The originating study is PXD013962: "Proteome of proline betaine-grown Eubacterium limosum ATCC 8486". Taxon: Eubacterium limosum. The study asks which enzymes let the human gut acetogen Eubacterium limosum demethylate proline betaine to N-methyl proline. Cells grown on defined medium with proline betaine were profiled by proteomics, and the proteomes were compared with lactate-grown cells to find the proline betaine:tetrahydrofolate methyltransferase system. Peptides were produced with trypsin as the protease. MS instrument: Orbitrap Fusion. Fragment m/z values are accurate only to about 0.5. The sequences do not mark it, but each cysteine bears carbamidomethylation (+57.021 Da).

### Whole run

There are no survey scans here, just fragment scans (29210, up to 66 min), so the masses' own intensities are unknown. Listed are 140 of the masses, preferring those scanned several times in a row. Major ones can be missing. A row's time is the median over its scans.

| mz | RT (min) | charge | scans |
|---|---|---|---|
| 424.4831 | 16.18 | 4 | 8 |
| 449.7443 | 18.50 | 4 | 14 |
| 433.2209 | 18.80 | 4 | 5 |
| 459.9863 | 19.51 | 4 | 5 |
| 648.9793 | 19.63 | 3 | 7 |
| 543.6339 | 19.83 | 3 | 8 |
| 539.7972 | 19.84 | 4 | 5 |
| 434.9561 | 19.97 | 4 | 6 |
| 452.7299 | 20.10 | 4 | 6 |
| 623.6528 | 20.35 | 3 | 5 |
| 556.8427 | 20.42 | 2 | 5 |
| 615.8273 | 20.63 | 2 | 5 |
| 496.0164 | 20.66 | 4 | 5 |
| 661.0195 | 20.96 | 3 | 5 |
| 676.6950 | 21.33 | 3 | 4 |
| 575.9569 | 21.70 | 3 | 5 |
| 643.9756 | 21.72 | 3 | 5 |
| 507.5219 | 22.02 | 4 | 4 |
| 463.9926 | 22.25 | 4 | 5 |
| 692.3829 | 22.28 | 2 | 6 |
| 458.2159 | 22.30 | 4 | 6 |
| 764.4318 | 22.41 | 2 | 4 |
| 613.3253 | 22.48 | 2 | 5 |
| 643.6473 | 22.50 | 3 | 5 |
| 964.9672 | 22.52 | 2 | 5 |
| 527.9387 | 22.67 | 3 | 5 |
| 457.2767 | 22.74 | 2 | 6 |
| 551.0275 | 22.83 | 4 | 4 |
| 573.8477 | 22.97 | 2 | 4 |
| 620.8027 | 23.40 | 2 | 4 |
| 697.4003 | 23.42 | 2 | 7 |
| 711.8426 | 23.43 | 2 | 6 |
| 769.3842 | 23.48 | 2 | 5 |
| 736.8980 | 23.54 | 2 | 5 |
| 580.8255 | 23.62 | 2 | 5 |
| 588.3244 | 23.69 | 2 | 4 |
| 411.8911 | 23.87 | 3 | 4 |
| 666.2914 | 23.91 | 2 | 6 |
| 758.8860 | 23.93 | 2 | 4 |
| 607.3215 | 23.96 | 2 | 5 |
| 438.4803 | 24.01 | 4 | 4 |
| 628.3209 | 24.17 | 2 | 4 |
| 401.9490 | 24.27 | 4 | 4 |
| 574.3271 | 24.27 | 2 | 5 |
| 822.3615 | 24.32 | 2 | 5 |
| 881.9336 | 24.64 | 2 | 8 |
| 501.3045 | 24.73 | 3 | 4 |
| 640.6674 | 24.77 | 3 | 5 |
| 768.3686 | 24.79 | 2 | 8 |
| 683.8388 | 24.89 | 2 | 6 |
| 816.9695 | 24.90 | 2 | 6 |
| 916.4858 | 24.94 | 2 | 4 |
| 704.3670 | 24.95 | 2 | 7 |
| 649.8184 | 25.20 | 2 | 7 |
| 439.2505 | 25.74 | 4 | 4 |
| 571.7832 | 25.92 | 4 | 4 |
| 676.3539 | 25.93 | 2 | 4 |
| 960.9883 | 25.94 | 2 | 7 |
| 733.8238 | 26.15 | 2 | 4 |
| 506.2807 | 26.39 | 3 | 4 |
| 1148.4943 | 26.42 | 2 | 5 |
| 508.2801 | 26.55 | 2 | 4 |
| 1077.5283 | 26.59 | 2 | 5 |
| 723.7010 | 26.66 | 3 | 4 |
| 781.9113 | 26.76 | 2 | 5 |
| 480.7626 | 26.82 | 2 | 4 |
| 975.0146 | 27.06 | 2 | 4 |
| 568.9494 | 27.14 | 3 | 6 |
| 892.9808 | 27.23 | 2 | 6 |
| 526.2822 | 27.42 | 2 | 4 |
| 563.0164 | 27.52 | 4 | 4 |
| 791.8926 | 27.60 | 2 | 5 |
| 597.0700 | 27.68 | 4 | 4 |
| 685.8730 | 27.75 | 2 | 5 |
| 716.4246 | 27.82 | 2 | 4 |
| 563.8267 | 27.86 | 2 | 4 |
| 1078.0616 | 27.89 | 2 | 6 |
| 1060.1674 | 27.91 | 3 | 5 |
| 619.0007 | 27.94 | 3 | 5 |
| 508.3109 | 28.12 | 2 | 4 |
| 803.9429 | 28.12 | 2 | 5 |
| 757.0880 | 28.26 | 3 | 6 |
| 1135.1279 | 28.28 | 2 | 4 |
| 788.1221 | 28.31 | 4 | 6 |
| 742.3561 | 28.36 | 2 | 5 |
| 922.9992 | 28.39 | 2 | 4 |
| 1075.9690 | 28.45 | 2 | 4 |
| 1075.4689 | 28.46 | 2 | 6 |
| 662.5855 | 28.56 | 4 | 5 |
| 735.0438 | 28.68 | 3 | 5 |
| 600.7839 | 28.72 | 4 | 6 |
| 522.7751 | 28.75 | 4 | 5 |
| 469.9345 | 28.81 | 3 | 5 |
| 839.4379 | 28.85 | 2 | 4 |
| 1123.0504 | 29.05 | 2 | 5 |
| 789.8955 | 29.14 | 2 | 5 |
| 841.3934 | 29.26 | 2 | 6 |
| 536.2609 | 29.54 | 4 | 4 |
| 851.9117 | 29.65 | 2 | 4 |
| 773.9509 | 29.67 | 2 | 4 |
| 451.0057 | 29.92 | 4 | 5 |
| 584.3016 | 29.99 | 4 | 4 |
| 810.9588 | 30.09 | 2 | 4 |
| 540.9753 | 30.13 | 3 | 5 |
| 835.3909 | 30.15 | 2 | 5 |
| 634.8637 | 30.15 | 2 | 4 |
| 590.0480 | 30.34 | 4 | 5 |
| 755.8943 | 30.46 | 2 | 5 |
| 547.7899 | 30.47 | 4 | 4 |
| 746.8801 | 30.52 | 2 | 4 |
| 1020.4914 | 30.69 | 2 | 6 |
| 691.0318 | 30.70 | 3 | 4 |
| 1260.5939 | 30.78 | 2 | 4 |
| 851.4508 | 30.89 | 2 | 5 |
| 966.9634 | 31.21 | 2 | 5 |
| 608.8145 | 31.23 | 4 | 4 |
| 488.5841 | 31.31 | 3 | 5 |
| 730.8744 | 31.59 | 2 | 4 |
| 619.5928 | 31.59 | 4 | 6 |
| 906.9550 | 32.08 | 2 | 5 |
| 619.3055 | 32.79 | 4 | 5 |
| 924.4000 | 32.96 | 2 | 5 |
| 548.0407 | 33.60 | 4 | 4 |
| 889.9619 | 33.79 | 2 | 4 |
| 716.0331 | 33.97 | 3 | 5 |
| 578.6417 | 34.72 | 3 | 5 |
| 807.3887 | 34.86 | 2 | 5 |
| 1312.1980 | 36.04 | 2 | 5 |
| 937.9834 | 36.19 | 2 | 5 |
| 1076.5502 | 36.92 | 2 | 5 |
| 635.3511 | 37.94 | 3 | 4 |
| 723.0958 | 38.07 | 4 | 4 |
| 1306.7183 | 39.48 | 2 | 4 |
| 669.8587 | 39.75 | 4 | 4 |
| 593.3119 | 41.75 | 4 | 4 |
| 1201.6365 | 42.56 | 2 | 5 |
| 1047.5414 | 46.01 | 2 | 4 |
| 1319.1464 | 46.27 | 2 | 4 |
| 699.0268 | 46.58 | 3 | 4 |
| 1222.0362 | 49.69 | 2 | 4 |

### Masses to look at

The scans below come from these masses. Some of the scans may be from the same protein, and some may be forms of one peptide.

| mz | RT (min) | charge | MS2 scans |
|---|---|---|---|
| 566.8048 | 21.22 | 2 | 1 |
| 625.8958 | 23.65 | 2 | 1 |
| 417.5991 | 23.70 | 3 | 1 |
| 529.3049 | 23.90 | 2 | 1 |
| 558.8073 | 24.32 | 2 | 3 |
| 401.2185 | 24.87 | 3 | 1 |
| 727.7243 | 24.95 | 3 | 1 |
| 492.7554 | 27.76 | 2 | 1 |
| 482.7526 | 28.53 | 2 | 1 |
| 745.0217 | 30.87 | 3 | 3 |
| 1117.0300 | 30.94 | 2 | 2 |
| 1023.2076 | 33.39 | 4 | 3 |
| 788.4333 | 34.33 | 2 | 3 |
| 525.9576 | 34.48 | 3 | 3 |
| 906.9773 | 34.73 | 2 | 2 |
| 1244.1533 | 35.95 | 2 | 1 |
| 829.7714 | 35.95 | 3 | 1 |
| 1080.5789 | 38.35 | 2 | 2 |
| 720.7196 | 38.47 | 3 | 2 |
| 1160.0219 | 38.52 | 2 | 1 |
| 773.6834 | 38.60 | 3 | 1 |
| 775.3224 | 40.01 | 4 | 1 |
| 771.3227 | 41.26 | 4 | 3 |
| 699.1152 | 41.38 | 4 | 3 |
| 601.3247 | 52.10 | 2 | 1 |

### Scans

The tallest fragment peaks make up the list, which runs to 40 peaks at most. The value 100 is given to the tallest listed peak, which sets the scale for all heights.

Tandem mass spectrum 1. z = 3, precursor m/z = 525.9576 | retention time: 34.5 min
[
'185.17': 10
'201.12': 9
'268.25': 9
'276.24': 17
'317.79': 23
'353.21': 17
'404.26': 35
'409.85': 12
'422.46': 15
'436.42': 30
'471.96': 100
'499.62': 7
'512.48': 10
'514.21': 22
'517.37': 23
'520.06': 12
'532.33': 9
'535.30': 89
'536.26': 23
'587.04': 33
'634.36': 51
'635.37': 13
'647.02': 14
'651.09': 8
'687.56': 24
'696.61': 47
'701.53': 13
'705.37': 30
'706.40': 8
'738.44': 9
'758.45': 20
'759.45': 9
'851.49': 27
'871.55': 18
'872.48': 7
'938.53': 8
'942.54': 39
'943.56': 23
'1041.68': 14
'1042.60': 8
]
Rank 1: LAVTFPEIAVMQTR
Match probability: 0.99
Fragment annotation:
471.96	b9++
535.30	y4
634.36	y5
696.61	y12++
942.54	b9
404.26	y3
587.04	b11++
705.37	y6
436.42	b8++
687.56	y12-H2O++
536.26	y4 13C
517.37	y4-H2O
317.79	y5++
943.56	b9 13C
758.45	b7
871.55	b8
276.24	y2
353.21	y6++
1041.68	b10
647.02	y11++
701.53	b13++
635.37	y5 13C
520.06	p-H2O+++
409.85	y7++
185.17	b2
512.48	b10-H2O++
268.25	y4++
759.45	b7 13C
532.33	b5
651.09	b12++
706.40	y6 13C
1042.60	b10 13C
872.48	b8 13C

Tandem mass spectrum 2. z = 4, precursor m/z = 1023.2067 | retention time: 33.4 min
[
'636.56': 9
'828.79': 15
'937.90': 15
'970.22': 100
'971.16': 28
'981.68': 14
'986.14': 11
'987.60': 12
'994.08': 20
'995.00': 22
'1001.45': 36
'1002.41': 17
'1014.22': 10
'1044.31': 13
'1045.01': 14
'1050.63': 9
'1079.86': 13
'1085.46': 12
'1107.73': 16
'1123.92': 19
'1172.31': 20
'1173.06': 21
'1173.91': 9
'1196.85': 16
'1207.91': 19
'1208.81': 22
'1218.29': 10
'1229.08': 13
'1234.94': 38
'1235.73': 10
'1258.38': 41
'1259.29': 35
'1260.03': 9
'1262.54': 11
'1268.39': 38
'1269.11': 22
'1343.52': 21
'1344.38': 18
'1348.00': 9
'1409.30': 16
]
Rank 1: no peptide assigned

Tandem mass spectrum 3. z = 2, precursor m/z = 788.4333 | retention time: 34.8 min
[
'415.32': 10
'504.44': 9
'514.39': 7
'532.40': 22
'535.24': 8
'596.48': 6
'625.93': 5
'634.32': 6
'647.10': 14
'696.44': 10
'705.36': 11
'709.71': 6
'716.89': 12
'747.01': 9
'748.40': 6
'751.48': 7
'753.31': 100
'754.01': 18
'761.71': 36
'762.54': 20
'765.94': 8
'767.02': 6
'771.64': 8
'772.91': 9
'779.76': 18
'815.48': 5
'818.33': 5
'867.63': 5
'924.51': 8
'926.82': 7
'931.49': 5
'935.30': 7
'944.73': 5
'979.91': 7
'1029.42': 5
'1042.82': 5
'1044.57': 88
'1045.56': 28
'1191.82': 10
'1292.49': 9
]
The same neutral mass as scan 1, in a different charge state and at about the same time. Shared peaks include that scan's b5, y4, y5, y6, y11++ and y12++.
Rank 1: LAVTFPEIAVMQTR
Match probability: 0.99
Fragment annotation:
1044.57	y9
1045.56	y9 13C
532.40	b5
779.76	p-H2O++
647.10	y11++
705.36	y6
696.44	y12++
1191.82	y10
1292.49	y11
504.44	a5
535.24	y4
924.51	b9-H2O
514.39	b5-H2O
634.32	y5
596.48	y10++
818.33	y7

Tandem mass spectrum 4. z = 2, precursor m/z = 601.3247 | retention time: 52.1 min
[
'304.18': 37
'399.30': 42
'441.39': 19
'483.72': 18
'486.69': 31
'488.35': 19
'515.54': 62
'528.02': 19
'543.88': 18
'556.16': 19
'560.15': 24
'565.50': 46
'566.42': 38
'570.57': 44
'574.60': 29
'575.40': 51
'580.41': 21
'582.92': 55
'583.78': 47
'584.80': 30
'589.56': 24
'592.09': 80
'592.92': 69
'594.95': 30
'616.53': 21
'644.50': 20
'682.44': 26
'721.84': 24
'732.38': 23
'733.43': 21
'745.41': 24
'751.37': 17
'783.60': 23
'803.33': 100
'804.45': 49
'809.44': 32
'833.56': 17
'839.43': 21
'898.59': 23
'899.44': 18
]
Rank 1: ATLIADEIAER
Match probability: 0.99
Fragment annotation:
803.33	y7
592.09	p-H2O++
515.54	y9++
804.45	y7 13C
399.30	b4
304.18	y2
809.44	b8-H2O
898.59	b9
732.38	y6
488.35	y4

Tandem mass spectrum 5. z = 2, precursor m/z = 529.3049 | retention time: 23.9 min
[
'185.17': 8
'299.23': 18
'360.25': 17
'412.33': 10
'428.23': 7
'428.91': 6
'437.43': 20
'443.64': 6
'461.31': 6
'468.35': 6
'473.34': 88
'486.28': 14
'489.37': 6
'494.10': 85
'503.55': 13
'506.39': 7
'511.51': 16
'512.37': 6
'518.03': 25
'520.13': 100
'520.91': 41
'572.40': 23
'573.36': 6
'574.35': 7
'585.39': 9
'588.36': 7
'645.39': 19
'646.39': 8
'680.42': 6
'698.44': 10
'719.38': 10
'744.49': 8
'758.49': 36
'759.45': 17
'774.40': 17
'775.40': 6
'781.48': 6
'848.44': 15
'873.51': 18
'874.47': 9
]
Rank 1: ALETAVLNAR
Match probability: 0.99
Fragment annotation:
520.13	p-H2O++
473.34	y4
494.10	y9++
572.40	y5
437.43	y8++
873.51	y8
360.25	y3
486.28	b5
698.44	b7
874.47	y8 13C
585.39	b6
744.49	y7
185.17	b2
573.36	y5 13C
468.35	b5-H2O
680.42	b7-H2O

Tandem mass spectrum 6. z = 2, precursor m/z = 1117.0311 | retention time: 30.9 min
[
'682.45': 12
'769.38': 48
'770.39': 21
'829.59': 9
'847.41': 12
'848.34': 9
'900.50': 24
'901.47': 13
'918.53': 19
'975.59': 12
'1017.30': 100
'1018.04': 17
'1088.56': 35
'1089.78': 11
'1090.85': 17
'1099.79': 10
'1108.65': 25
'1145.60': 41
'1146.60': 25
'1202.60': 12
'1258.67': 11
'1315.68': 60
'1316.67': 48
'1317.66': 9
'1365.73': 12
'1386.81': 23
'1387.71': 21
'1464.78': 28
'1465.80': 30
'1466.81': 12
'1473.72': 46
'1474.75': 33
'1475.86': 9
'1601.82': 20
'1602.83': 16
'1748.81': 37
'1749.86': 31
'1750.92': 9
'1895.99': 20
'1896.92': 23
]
Rank 1: SIHFFQSAGLNYVSCSPYR
Match probability: 0.99
Fragment annotation:
1017.30	y17++
1315.68	y11
1316.67	y11 13C
769.38	y6
1473.72	y13
1145.60	y9
1748.81	y15
1088.56	b10
1474.75	y13 13C
1749.86	y15 13C
1465.80	b13 13C
1464.78	b13
1146.60	y9 13C
900.50	b8-H2O
1386.81	y12
770.39	y6 13C
1387.71	y12 13C
1601.82	y14
1895.99	y16 or b17
918.53	b8
1602.83	y14 13C
682.45	y5
1202.60	b11
1365.73	b12
975.59	b9
847.41	b7
1258.67	y10
829.59	b7-H2O

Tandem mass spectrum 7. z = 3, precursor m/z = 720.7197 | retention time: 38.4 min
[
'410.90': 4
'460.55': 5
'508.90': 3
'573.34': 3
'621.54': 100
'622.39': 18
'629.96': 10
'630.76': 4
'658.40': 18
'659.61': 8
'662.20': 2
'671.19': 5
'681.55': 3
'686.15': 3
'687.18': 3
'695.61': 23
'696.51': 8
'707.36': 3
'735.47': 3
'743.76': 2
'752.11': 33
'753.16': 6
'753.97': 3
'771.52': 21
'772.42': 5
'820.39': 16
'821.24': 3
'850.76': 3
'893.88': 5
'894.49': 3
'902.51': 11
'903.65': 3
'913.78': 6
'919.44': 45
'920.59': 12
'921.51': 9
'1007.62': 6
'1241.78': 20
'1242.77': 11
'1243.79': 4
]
Rank 1: KEDGYNIVPEIMIPLIGMK
Match probability: 0.99
Fragment annotation:
621.54	y11++
919.44	b8
752.11	b13++
695.61	b12++
771.52	y7
1241.78	y11
658.40	y6
820.39	b7
920.59	b8 13C
902.51	y8
1242.77	y11 13C
629.96	b11++
913.78	b16++
772.42	y7 13C
671.19	y12++
410.90	b7++
821.24	b7 13C
903.65	y8 13C
894.49	y16++
707.36	b6

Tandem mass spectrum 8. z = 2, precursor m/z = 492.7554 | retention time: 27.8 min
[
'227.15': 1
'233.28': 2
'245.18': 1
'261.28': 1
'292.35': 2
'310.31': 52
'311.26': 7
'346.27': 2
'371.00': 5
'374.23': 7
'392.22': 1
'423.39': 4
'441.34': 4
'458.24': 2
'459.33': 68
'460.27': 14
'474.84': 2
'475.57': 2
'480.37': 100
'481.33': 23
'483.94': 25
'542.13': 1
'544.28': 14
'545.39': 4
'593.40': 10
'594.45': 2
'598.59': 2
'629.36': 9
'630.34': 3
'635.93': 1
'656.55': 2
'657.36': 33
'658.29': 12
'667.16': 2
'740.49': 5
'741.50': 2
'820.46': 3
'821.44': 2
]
Rank 1: EDFIGIYK
Match probability: 0.99
Fragment annotation:
480.37	y4
310.31	y2
657.36	b6-H2O
483.94	p-H2O++
481.33	y4 13C
544.28	b5-H2O
658.29	b6-H2O 13C
593.40	y5
374.23	b3-H2O
740.49	y6
371.00	y6++
423.39	y3
545.39	b5-H2O 13C
820.46	b7-H2O
594.45	y5 13C
292.35	y2-H2O
741.50	y6 13C
821.44	b7-H2O 13C
392.22	b3
227.15	b2-H2O
245.18	b2

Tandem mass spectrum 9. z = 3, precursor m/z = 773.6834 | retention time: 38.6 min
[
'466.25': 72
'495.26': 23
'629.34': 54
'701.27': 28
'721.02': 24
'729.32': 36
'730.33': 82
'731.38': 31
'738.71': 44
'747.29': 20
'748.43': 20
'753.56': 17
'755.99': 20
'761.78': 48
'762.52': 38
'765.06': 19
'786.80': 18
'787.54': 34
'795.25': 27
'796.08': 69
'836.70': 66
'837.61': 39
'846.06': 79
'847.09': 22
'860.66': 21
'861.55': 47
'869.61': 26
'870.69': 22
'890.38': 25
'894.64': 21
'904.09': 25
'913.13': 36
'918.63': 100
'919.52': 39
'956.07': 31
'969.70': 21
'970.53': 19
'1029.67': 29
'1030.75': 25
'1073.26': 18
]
Rank 1: AEFFSFGTNDLTQMTYGFSR
Match probability: 0.90
Fragment annotation:
918.63	b16-H2O++
730.33	y6
846.06	b15++
466.25	y4
796.08	y14++
629.34	y5
861.55	y7
729.32	b6
913.13	y16++
956.07	b17++
731.38	y6 13C
1029.67	b18++
869.61	y15++
904.09	y16-H2O++
721.02	b13-H2O++
495.26	b4
1073.26	b19++

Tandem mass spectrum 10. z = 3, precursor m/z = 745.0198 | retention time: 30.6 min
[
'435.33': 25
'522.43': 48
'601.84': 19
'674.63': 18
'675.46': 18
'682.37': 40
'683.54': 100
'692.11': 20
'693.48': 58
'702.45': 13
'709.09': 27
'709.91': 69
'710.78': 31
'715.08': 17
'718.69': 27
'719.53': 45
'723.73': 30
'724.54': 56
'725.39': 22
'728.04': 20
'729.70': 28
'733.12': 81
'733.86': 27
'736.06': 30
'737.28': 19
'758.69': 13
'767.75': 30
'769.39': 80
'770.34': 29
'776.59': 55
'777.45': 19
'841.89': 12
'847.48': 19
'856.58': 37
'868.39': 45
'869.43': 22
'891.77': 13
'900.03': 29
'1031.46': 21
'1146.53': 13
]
The same neutral mass as scan 6, at another charge and at about the same time. The peaks in common include that scan's b7, y5 and y6.
Rank 1: SIHFFQSAGLNYVSCSPYR
Match probability: 0.90
Fragment annotation:
683.54	b12++
733.12	b13++
769.39	y6
776.59	b14++
522.43	y4
868.39	y7
682.37	y5
856.58	b15++
770.34	y6 13C
900.03	b16++
435.33	y3
869.43	y7 13C
1031.46	y8
601.84	b11++
847.48	b7
674.63	b12-H2O++

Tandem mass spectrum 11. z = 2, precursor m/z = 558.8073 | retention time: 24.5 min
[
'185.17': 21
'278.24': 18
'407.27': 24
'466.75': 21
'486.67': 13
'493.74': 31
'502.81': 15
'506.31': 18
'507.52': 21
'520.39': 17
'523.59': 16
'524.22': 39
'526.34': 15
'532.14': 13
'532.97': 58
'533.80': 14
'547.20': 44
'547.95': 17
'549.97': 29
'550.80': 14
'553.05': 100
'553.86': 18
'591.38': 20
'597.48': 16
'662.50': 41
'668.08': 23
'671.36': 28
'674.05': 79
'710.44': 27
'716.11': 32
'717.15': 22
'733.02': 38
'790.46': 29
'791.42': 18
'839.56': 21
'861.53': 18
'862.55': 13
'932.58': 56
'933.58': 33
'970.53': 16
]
Rank 1: LAAAQAALEMK
Match probability: 0.99
Fragment annotation:
932.58	y9
662.50	y6
933.58	y9 13C
790.46	y7
549.97	p-H2O++
710.44	b8
407.27	y3
185.17	b2
466.75	y9++
839.56	b9
591.38	y5
791.42	y7 13C
861.53	y8
278.24	y2
520.39	y4
970.53	b10
597.48	b7
526.34	b6

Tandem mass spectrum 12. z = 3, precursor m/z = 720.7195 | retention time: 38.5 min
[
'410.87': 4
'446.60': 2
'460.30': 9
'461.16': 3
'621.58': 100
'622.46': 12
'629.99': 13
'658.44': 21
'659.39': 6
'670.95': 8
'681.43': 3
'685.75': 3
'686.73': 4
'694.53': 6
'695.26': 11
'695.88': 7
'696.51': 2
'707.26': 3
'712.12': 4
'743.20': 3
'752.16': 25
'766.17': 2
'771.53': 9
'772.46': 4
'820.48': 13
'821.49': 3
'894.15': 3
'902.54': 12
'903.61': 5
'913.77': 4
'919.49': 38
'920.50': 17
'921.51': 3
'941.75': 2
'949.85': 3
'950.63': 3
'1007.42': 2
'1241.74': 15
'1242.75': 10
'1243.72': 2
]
Same precursor as scan 7 and at about the same time. Recurring here: scan 7's b13++, b16++, y6, y7, y8, y11, y11++ and y12++.
Rank 1: KEDGYNIVPEIMIPLIGMK
Match probability: 0.99
Fragment annotation:
621.58	y11++
919.49	b8
752.16	b13++
658.44	y6
920.50	b8 13C
1241.74	y11
629.99	b11++
820.48	b7
902.54	y8
695.26	b12++
1242.75	y11 13C
771.53	y7
460.30	b8++
670.95	y12++
659.39	y6 13C
903.61	y8 13C
913.77	b16++
410.87	b7++
772.46	y7 13C
821.49	b7 13C
707.26	b6

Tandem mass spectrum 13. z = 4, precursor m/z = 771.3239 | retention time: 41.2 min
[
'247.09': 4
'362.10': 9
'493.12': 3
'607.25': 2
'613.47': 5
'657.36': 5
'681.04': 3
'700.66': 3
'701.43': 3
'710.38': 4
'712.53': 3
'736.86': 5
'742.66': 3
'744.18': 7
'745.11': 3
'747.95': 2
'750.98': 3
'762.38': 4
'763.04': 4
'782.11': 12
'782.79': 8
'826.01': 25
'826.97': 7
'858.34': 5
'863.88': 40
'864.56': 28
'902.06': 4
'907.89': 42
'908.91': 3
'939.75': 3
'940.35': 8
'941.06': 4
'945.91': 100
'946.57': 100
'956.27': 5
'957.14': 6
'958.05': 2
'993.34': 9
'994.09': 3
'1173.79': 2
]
Rank 1: DMDMNMDEMMSTIHGLEEFNPMLGHR picked at isotope +1
Match probability: 0.90
Fragment annotation:
945.91	y24+++
907.89	y23+++
863.88	y22+++
782.11	y20+++
362.10	b3
710.38	y6
247.09	b2
493.12	b4
607.25	b5

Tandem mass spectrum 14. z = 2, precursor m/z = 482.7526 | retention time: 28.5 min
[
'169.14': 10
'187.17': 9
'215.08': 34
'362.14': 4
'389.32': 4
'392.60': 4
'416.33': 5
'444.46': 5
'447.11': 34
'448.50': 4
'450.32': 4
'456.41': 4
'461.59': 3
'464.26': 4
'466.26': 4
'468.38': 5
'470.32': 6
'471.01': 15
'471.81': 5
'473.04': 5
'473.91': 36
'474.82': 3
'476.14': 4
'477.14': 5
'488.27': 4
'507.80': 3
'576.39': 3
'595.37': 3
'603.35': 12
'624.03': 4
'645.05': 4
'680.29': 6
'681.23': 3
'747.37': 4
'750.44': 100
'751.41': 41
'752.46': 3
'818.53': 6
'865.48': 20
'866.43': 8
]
Rank 1: VDFDVLEK
Match probability: 0.99
Fragment annotation:
750.44	y6
751.41	y6 13C
473.91	p-H2O++
215.08	b2
865.48	y7
603.35	y5
187.17	a2
866.43	y7 13C
818.53	b7
470.32	y4-H2O
477.14	b4
488.27	y4
362.14	b3
389.32	y3
576.39	b5

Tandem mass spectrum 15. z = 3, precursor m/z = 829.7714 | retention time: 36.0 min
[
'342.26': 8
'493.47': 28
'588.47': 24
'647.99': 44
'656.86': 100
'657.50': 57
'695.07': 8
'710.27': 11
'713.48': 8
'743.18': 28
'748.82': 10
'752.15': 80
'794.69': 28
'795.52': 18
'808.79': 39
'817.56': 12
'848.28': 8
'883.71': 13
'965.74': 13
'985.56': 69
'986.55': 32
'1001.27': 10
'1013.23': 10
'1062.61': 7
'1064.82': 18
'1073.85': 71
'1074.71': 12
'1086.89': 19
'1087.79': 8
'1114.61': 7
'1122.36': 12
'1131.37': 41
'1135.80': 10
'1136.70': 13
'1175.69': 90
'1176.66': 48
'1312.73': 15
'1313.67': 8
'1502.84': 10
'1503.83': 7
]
Rank 1: LLDPPLHEFLPTEPEDIEALAK
Match probability: 0.90
Fragment annotation:
656.86	y12++
1175.69	b10
752.15	b13++
1073.85	y19++
985.56	y9
1176.66	b10 13C
647.99	y12-H2O++
1131.37	y20++
986.55	y9 13C
743.18	b13-H2O++
493.47	y9++
588.47	b10++
1064.82	y19-H2O++
1312.73	y12
1122.36	y20-H2O++
1135.80	b20++
1502.84	b13
1313.67	y12 13C
713.48	y13++
342.26	b3
1503.83	b13 13C
1114.61	y10
1062.61	b9

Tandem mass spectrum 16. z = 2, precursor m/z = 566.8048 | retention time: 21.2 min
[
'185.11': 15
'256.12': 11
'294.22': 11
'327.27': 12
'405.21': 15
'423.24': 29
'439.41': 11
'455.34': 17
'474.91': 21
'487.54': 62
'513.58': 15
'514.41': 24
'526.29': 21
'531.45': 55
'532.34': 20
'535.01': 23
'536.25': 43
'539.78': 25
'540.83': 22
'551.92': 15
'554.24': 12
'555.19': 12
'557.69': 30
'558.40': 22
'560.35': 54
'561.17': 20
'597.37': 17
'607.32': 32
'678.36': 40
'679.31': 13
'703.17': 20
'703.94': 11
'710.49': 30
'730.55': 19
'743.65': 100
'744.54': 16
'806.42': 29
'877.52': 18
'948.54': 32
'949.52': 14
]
Compared with scan 11, the neutral mass is about 15.99 Da heavier. The peaks in common include scan 11's b2, b6, b7 and b8. Shifted by that mass: that scan's y2 to 294.22, y3 to 423.24, y4 to 536.25, y5 to 607.32, y6 to 678.36.
Rank 1: LAAAQAALEM[Oxidation]K
Match probability: 0.99
Fragment annotation:
536.25	y4
678.36	y6
607.32	y5
948.54	y9
710.49	b8
557.69	p-H2O++
806.42	y7
423.24	y3
526.29	b6
474.91	y9++
877.52	y8
597.37	b7
455.34	b5
185.11	b2
405.21	y3-H2O
949.52	y9 13C
679.31	y6 13C
327.27	b4
256.12	b3
294.22	y2
439.41	y8++

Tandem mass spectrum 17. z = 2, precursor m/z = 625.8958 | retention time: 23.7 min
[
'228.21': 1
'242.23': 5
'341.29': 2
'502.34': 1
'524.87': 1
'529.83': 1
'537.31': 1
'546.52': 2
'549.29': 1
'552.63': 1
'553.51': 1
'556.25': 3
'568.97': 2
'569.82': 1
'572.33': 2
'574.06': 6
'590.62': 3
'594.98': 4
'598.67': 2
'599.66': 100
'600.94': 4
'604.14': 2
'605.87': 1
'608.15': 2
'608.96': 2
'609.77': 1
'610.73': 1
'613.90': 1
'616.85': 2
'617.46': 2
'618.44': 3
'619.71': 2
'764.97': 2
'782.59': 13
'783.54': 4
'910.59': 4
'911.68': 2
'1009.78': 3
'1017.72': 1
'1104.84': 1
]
Rank 1: LQVKPLPQLSK
Match probability: 0.99
Fragment annotation:
782.59	y7
242.23	b2
910.59	y8
783.54	y7 13C
1009.78	y9
341.29	b3
911.68	y8 13C
1017.72	b9

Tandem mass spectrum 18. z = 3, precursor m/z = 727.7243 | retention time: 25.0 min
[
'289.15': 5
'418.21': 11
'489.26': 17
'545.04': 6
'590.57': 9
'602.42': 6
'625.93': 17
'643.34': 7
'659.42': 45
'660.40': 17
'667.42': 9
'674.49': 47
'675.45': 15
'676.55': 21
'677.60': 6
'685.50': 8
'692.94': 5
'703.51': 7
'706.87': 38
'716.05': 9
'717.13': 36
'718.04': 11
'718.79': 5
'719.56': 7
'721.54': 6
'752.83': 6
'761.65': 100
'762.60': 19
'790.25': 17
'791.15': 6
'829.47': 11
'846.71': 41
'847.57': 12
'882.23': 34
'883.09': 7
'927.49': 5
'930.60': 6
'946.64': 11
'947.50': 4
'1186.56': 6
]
Rank 1: no reliable match

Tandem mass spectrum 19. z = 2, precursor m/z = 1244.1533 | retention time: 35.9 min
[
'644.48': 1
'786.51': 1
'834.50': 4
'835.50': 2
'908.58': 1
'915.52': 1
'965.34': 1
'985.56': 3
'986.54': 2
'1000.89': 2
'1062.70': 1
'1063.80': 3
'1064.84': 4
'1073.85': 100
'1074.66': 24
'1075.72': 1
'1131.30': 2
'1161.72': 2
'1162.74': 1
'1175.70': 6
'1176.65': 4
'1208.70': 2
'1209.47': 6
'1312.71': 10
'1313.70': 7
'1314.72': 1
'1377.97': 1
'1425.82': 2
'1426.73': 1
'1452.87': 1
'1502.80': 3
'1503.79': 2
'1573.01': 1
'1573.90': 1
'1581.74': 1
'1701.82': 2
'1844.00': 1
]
Same neutral mass as scan 15, at another charge and at about the same time. Recurring here: that scan's b10, b13, y9, y12 and y19++.
Rank 1: LLDPPLHEFLPTEPEDIEALAK
Match probability: 0.90
Fragment annotation:
1073.85	y19++
1312.71	y12
1313.70	y12 13C
1175.70	b10
1176.65	b10 13C
985.56	y9
1502.80	b13
1503.79	b13 13C
1425.82	y13
986.54	y9 13C
786.51	b7
644.48	y6
1426.73	y13 13C
915.52	b8
1844.00	b16

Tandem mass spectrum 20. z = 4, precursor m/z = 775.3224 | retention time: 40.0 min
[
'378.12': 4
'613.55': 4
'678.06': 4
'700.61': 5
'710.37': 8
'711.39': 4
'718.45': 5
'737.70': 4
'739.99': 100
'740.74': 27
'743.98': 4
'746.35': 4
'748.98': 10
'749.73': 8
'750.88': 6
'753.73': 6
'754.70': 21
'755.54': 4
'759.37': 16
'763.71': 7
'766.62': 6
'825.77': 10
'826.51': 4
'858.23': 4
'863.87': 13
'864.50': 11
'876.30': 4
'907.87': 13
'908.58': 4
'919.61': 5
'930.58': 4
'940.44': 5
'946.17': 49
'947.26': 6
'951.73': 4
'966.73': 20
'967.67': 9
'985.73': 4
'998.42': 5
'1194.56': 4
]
Rank 1: DM[Oxidation]DMNMDEMMSTIHGLEEFNPMLGHR picked at isotope +1
Match probability: 0.45
Other candidates: DMDM[Oxidation]NMDEMMSTIHGLEEFNPMLGHR picked at isotope +1, probability 0.15; DMDMNM[Oxidation]DEMMSTIHGLEEFNPMLGHR picked at isotope +1, probability 0.15; DMDMNMDEM[Oxidation]MSTIHGLEEFNPMLGHR picked at isotope +1, probability 0.05
The site of the modification is ambiguous.
Fragment annotation for the leading candidate:
946.17	y24+++
863.87	y22+++
907.87	y23+++
825.77	y14++ or y21+++
710.37	y6
919.61	y16++
998.42	b8
876.30	y15++
711.39	y6 13C
378.12	b3
1194.56	b20++

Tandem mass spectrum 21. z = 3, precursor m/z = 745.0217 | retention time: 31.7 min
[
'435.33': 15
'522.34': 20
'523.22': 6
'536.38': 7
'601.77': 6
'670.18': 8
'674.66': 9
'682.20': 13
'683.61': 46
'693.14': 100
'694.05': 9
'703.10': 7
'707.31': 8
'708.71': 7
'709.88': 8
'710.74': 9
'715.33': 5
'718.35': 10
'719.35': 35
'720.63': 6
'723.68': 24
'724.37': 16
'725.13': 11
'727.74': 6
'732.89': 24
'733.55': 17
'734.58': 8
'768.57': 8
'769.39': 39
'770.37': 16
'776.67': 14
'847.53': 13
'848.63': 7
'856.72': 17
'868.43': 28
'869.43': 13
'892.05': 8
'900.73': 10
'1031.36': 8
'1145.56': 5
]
The same precursor as scan 10. Recurring here: scan 10's b12++, b13++, b14++, b15++, y3, y4, y6 and y7.
Rank 1: SIHFFQSAGLNYVSCSPYR
Match probability: 0.90
Fragment annotation:
683.61	b12++
769.39	y6
868.43	y7
732.89	b13++
522.34	y4
856.72	b15++
770.37	y6 13C
435.33	y3
776.67	b14++
847.53	b7 or b15-H2O++
869.43	y7 13C
601.77	b11++
523.22	y4 13C
1145.56	y9

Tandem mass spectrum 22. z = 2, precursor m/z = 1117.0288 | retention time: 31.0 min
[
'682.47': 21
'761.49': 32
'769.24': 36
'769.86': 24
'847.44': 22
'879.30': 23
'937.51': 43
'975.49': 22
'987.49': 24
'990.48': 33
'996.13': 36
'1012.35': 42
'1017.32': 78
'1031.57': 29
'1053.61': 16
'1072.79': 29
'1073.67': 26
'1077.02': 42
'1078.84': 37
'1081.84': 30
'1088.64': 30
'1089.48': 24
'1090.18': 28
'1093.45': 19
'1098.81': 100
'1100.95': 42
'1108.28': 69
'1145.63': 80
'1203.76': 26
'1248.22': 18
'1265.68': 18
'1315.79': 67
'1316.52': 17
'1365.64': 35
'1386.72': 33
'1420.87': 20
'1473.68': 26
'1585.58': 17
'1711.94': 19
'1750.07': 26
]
The same precursor as scan 6 and at about the same time. The peaks in common include scan 6's b12, y5, y6, y9, y11, y12, y13 and y17++.
Rank 1: SIHFFQSAGLNYVSCSPYR
Match probability: 0.99
Fragment annotation:
1145.63	y9
1017.32	y17++
1108.28	p-H2O++
1315.79	y11
769.24	y6
1365.64	b12
1386.72	y12
1088.64	b10
1031.57	y8
1473.68	y13
1089.48	b10 13C
847.44	b7
975.49	b9
682.47	y5
1711.94	b15

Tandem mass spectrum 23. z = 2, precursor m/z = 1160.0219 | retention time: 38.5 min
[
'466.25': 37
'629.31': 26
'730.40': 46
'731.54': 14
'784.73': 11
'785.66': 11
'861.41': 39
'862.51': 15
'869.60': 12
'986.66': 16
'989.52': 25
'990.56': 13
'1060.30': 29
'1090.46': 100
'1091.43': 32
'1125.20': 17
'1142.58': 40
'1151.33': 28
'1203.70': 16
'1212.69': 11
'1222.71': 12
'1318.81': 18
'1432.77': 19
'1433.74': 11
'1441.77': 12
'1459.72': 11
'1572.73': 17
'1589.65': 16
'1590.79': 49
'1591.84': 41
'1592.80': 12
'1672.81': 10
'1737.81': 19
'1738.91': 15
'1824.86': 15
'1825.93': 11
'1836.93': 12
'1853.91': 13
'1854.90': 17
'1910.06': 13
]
The same neutral mass as scan 9, in a different charge state and at about the same time. The peaks in common include that scan's y4, y5, y6, y7 and y15++.
Rank 1: AEFFSFGTNDLTQMTYGFSR
Match probability: 0.99
Fragment annotation:
1090.46	y9
1590.79	y14
730.40	y6
1591.84	y14 13C
861.41	y7
466.25	y4
1091.43	y9 13C
1060.30	y18++
1151.33	p-H2O++
629.31	y5
989.52	y8
1737.81	y15
1432.77	y12
1318.81	y11
1572.73	b14-NH3 or y14-H2O
1854.90	b16 13C
1589.65	b14
986.66	y17++
1203.70	y10
1824.86	y16
1738.91	y15 13C
862.51	y7 13C
731.54	y6 13C
990.56	y8 13C
1853.91	b16
869.60	y15++
1825.93	y16 13C
1433.74	y12 13C
1672.81	b15-H2O

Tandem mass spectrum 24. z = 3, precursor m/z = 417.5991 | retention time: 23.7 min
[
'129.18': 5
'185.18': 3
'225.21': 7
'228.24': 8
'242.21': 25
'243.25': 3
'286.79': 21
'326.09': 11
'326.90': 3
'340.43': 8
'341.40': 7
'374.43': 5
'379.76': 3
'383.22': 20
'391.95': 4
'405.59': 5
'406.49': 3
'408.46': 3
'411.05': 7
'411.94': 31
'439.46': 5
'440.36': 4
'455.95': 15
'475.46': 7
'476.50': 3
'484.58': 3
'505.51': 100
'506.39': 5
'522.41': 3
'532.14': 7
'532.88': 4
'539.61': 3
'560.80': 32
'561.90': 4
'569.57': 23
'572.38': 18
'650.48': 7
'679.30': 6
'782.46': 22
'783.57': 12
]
Rank 1: LQVKPLPQLSK
Match probability: 0.99
Fragment annotation:
505.51	y9++
560.80	y10-H2O++ or y10-NH3++
411.94	p-H2O+++
242.21	b2
569.57	y10++
782.46	y7
286.79	y5++
383.22	y7-H2O++ or y7-NH3++
572.38	y5
455.95	y8++
783.57	y7 13C
340.43	b6++
475.46	y4
225.21	b2-NH3
129.18	y1-H2O
391.95	y7++
476.50	y4 13C

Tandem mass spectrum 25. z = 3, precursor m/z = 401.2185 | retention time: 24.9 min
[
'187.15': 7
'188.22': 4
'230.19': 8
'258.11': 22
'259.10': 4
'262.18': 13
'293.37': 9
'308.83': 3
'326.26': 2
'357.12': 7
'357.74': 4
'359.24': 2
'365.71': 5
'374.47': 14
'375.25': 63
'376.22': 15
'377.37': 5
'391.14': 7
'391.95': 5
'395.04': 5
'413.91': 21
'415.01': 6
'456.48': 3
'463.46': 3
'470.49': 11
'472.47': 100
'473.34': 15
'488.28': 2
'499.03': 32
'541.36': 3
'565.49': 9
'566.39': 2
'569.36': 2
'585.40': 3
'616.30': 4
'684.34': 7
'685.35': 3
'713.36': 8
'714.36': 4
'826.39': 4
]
Rank 1: AWDKDPLLSR picked at isotope +1
Match probability: 0.90
Other candidates: ATLIADEIAER, probability 0.05
Different peptides fit this precursor.
Fragment annotation for the leading candidate:
472.47	y8++
375.25	y3
258.11	b2
413.91	b7++
376.22	y3 13C
262.18	y2
470.49	b8++
293.37	y5++
565.49	y9++
230.19	a2
713.36	b6
714.36	b6 13C
826.39	b7
616.30	b5
308.83	b5++
585.40	y5
488.28	y4

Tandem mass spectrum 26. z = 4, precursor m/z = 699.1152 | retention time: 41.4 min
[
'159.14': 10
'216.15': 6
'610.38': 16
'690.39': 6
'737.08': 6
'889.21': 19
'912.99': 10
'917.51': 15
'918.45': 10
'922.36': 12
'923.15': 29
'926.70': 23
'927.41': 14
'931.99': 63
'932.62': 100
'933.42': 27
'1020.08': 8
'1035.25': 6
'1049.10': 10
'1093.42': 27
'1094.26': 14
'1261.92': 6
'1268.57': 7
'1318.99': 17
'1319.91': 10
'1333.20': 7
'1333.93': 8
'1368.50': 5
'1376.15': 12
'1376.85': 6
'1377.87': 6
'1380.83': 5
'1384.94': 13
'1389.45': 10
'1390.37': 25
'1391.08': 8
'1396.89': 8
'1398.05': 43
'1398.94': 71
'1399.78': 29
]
Rank 1: not identified

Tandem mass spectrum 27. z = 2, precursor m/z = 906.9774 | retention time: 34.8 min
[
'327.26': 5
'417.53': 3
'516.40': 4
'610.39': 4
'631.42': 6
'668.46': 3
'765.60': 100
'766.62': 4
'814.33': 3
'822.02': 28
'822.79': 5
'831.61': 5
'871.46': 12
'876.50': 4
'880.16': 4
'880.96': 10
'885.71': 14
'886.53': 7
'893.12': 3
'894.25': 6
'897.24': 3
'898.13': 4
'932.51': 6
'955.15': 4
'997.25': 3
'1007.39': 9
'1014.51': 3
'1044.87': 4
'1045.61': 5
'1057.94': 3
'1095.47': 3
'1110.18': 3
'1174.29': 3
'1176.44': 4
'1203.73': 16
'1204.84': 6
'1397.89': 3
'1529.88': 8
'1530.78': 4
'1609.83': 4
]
Rank 1: GILPNDPFQSIDVGGVGK
Match probability: 0.90
Fragment annotation:
765.60	y15++
822.02	y16++
1203.73	y12
1529.88	y15
1204.84	y12 13C
631.42	y7
831.61	y9
1530.78	y15 13C
516.40	y6
898.13	p-H2O++
1609.83	b16
610.39	b6

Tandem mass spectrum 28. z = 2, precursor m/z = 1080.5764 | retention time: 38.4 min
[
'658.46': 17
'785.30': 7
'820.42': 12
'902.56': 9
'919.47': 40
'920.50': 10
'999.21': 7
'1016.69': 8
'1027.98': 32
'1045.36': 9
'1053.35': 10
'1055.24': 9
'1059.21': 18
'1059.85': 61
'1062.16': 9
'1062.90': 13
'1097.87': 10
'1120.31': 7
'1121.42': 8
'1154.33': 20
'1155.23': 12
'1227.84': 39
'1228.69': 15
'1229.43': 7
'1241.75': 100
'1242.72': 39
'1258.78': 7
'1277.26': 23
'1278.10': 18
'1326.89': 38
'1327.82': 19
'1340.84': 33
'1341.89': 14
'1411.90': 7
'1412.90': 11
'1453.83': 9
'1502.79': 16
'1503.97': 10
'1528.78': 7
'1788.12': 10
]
The same neutral mass as scan 7, in a different charge state and at about the same time. Recurring here: that scan's b7, b8, y6, y8 and y11.
Rank 1: KEDGYNIVPEIMIPLIGMK
Match probability: 0.90
Fragment annotation:
1241.75	y11
919.47	b8
1242.72	y11 13C
1340.84	y12
658.46	y6
1502.79	b13
1341.89	y12 13C
820.42	b7
1788.12	y16
920.50	b8 13C
1503.97	b13 13C
1453.83	y13
902.56	y8
1258.78	b11

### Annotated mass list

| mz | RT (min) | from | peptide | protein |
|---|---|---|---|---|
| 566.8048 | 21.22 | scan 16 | LAAAQAALEM[Oxidation]K | Pyruvate, phosphate dikinase (A0AAC9QWD3) |
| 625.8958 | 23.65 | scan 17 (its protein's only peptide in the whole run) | LQVKPLPQLSK | DUF2232 domain-containing protein (A0AAC9QS03) (rests on one peptide) |
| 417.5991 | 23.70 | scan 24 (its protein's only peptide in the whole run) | LQVKPLPQLSK | DUF2232 domain-containing protein (A0AAC9QS03) (rests on one peptide) |
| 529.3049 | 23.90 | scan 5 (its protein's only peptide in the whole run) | ALETAVLNAR | Phenazine biosynthesis protein PhzF (A0AAC9QU53) (rests on one peptide) |
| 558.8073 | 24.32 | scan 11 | LAAAQAALEMK | Pyruvate, phosphate dikinase (A0AAC9QWD3) |
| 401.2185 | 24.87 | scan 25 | AWDKDPLLSR picked at isotope +1 | - |
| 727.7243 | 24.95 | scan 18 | no label | - |
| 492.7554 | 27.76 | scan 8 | EDFIGIYK | Pyruvate, phosphate dikinase (A0AAC9QWD3) |
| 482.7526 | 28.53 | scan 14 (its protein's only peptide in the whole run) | VDFDVLEK | TetR family transcriptional regulator (A0AAC9W106) (rests on one peptide) |
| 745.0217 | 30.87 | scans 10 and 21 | SIHFFQSAGLNYVSCSPYR | Pyruvate, phosphate dikinase (A0AAC9QWD3) |
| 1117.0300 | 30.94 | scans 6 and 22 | SIHFFQSAGLNYVSCSPYR | Pyruvate, phosphate dikinase (A0AAC9QWD3) |
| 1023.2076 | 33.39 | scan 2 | no label | - |
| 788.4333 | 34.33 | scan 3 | LAVTFPEIAVMQTR | Pyruvate, phosphate dikinase (A0AAC9QWD3) |
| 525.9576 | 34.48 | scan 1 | LAVTFPEIAVMQTR | Pyruvate, phosphate dikinase (A0AAC9QWD3) |
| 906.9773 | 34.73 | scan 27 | GILPNDPFQSIDVGGVGK | Pyruvate, phosphate dikinase (A0AAC9QWD3) |
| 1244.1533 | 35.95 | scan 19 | LLDPPLHEFLPTEPEDIEALAK | Pyruvate, phosphate dikinase (A0AAC9QWD3) |
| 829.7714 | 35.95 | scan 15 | LLDPPLHEFLPTEPEDIEALAK | Pyruvate, phosphate dikinase (A0AAC9QWD3) |
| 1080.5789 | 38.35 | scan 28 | KEDGYNIVPEIMIPLIGMK | Pyruvate, phosphate dikinase (A0AAC9QWD3) |
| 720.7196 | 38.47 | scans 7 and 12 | KEDGYNIVPEIMIPLIGMK | Pyruvate, phosphate dikinase (A0AAC9QWD3) |
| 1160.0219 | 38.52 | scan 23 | AEFFSFGTNDLTQMTYGFSR | Pyruvate, phosphate dikinase (A0AAC9QWD3) |
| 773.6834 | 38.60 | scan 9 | AEFFSFGTNDLTQMTYGFSR | Pyruvate, phosphate dikinase (A0AAC9QWD3) |
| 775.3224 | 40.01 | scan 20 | DM[Oxidation]DMNMDEMMSTIHGLEEFNPMLGHR picked at isotope +1 (site uncertain) | Pyruvate, phosphate dikinase (A0AAC9QWD3) |
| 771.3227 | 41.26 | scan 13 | DMDMNMDEMMSTIHGLEEFNPMLGHR picked at isotope +1 | Pyruvate, phosphate dikinase (A0AAC9QWD3) |
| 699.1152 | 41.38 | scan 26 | no label | - |
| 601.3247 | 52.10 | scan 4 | ATLIADEIAER | Pyruvate, phosphate dikinase (A0AAC9QWD3) |

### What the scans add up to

- Scans 1, 3, 4, 6, 7, 8, 9, 10, 11, 12, 13, 15, 16, 19, 20, 21, 22, 23, 27 and 28: 10 peptides of Pyruvate, phosphate dikinase (B2M23_15665, A0AAC9QWD3). These scans cover residues 599-606, 617-664, 668-681, 692-710, 748-778, 792-809, 839-857 and 863-873 of its 875 residues.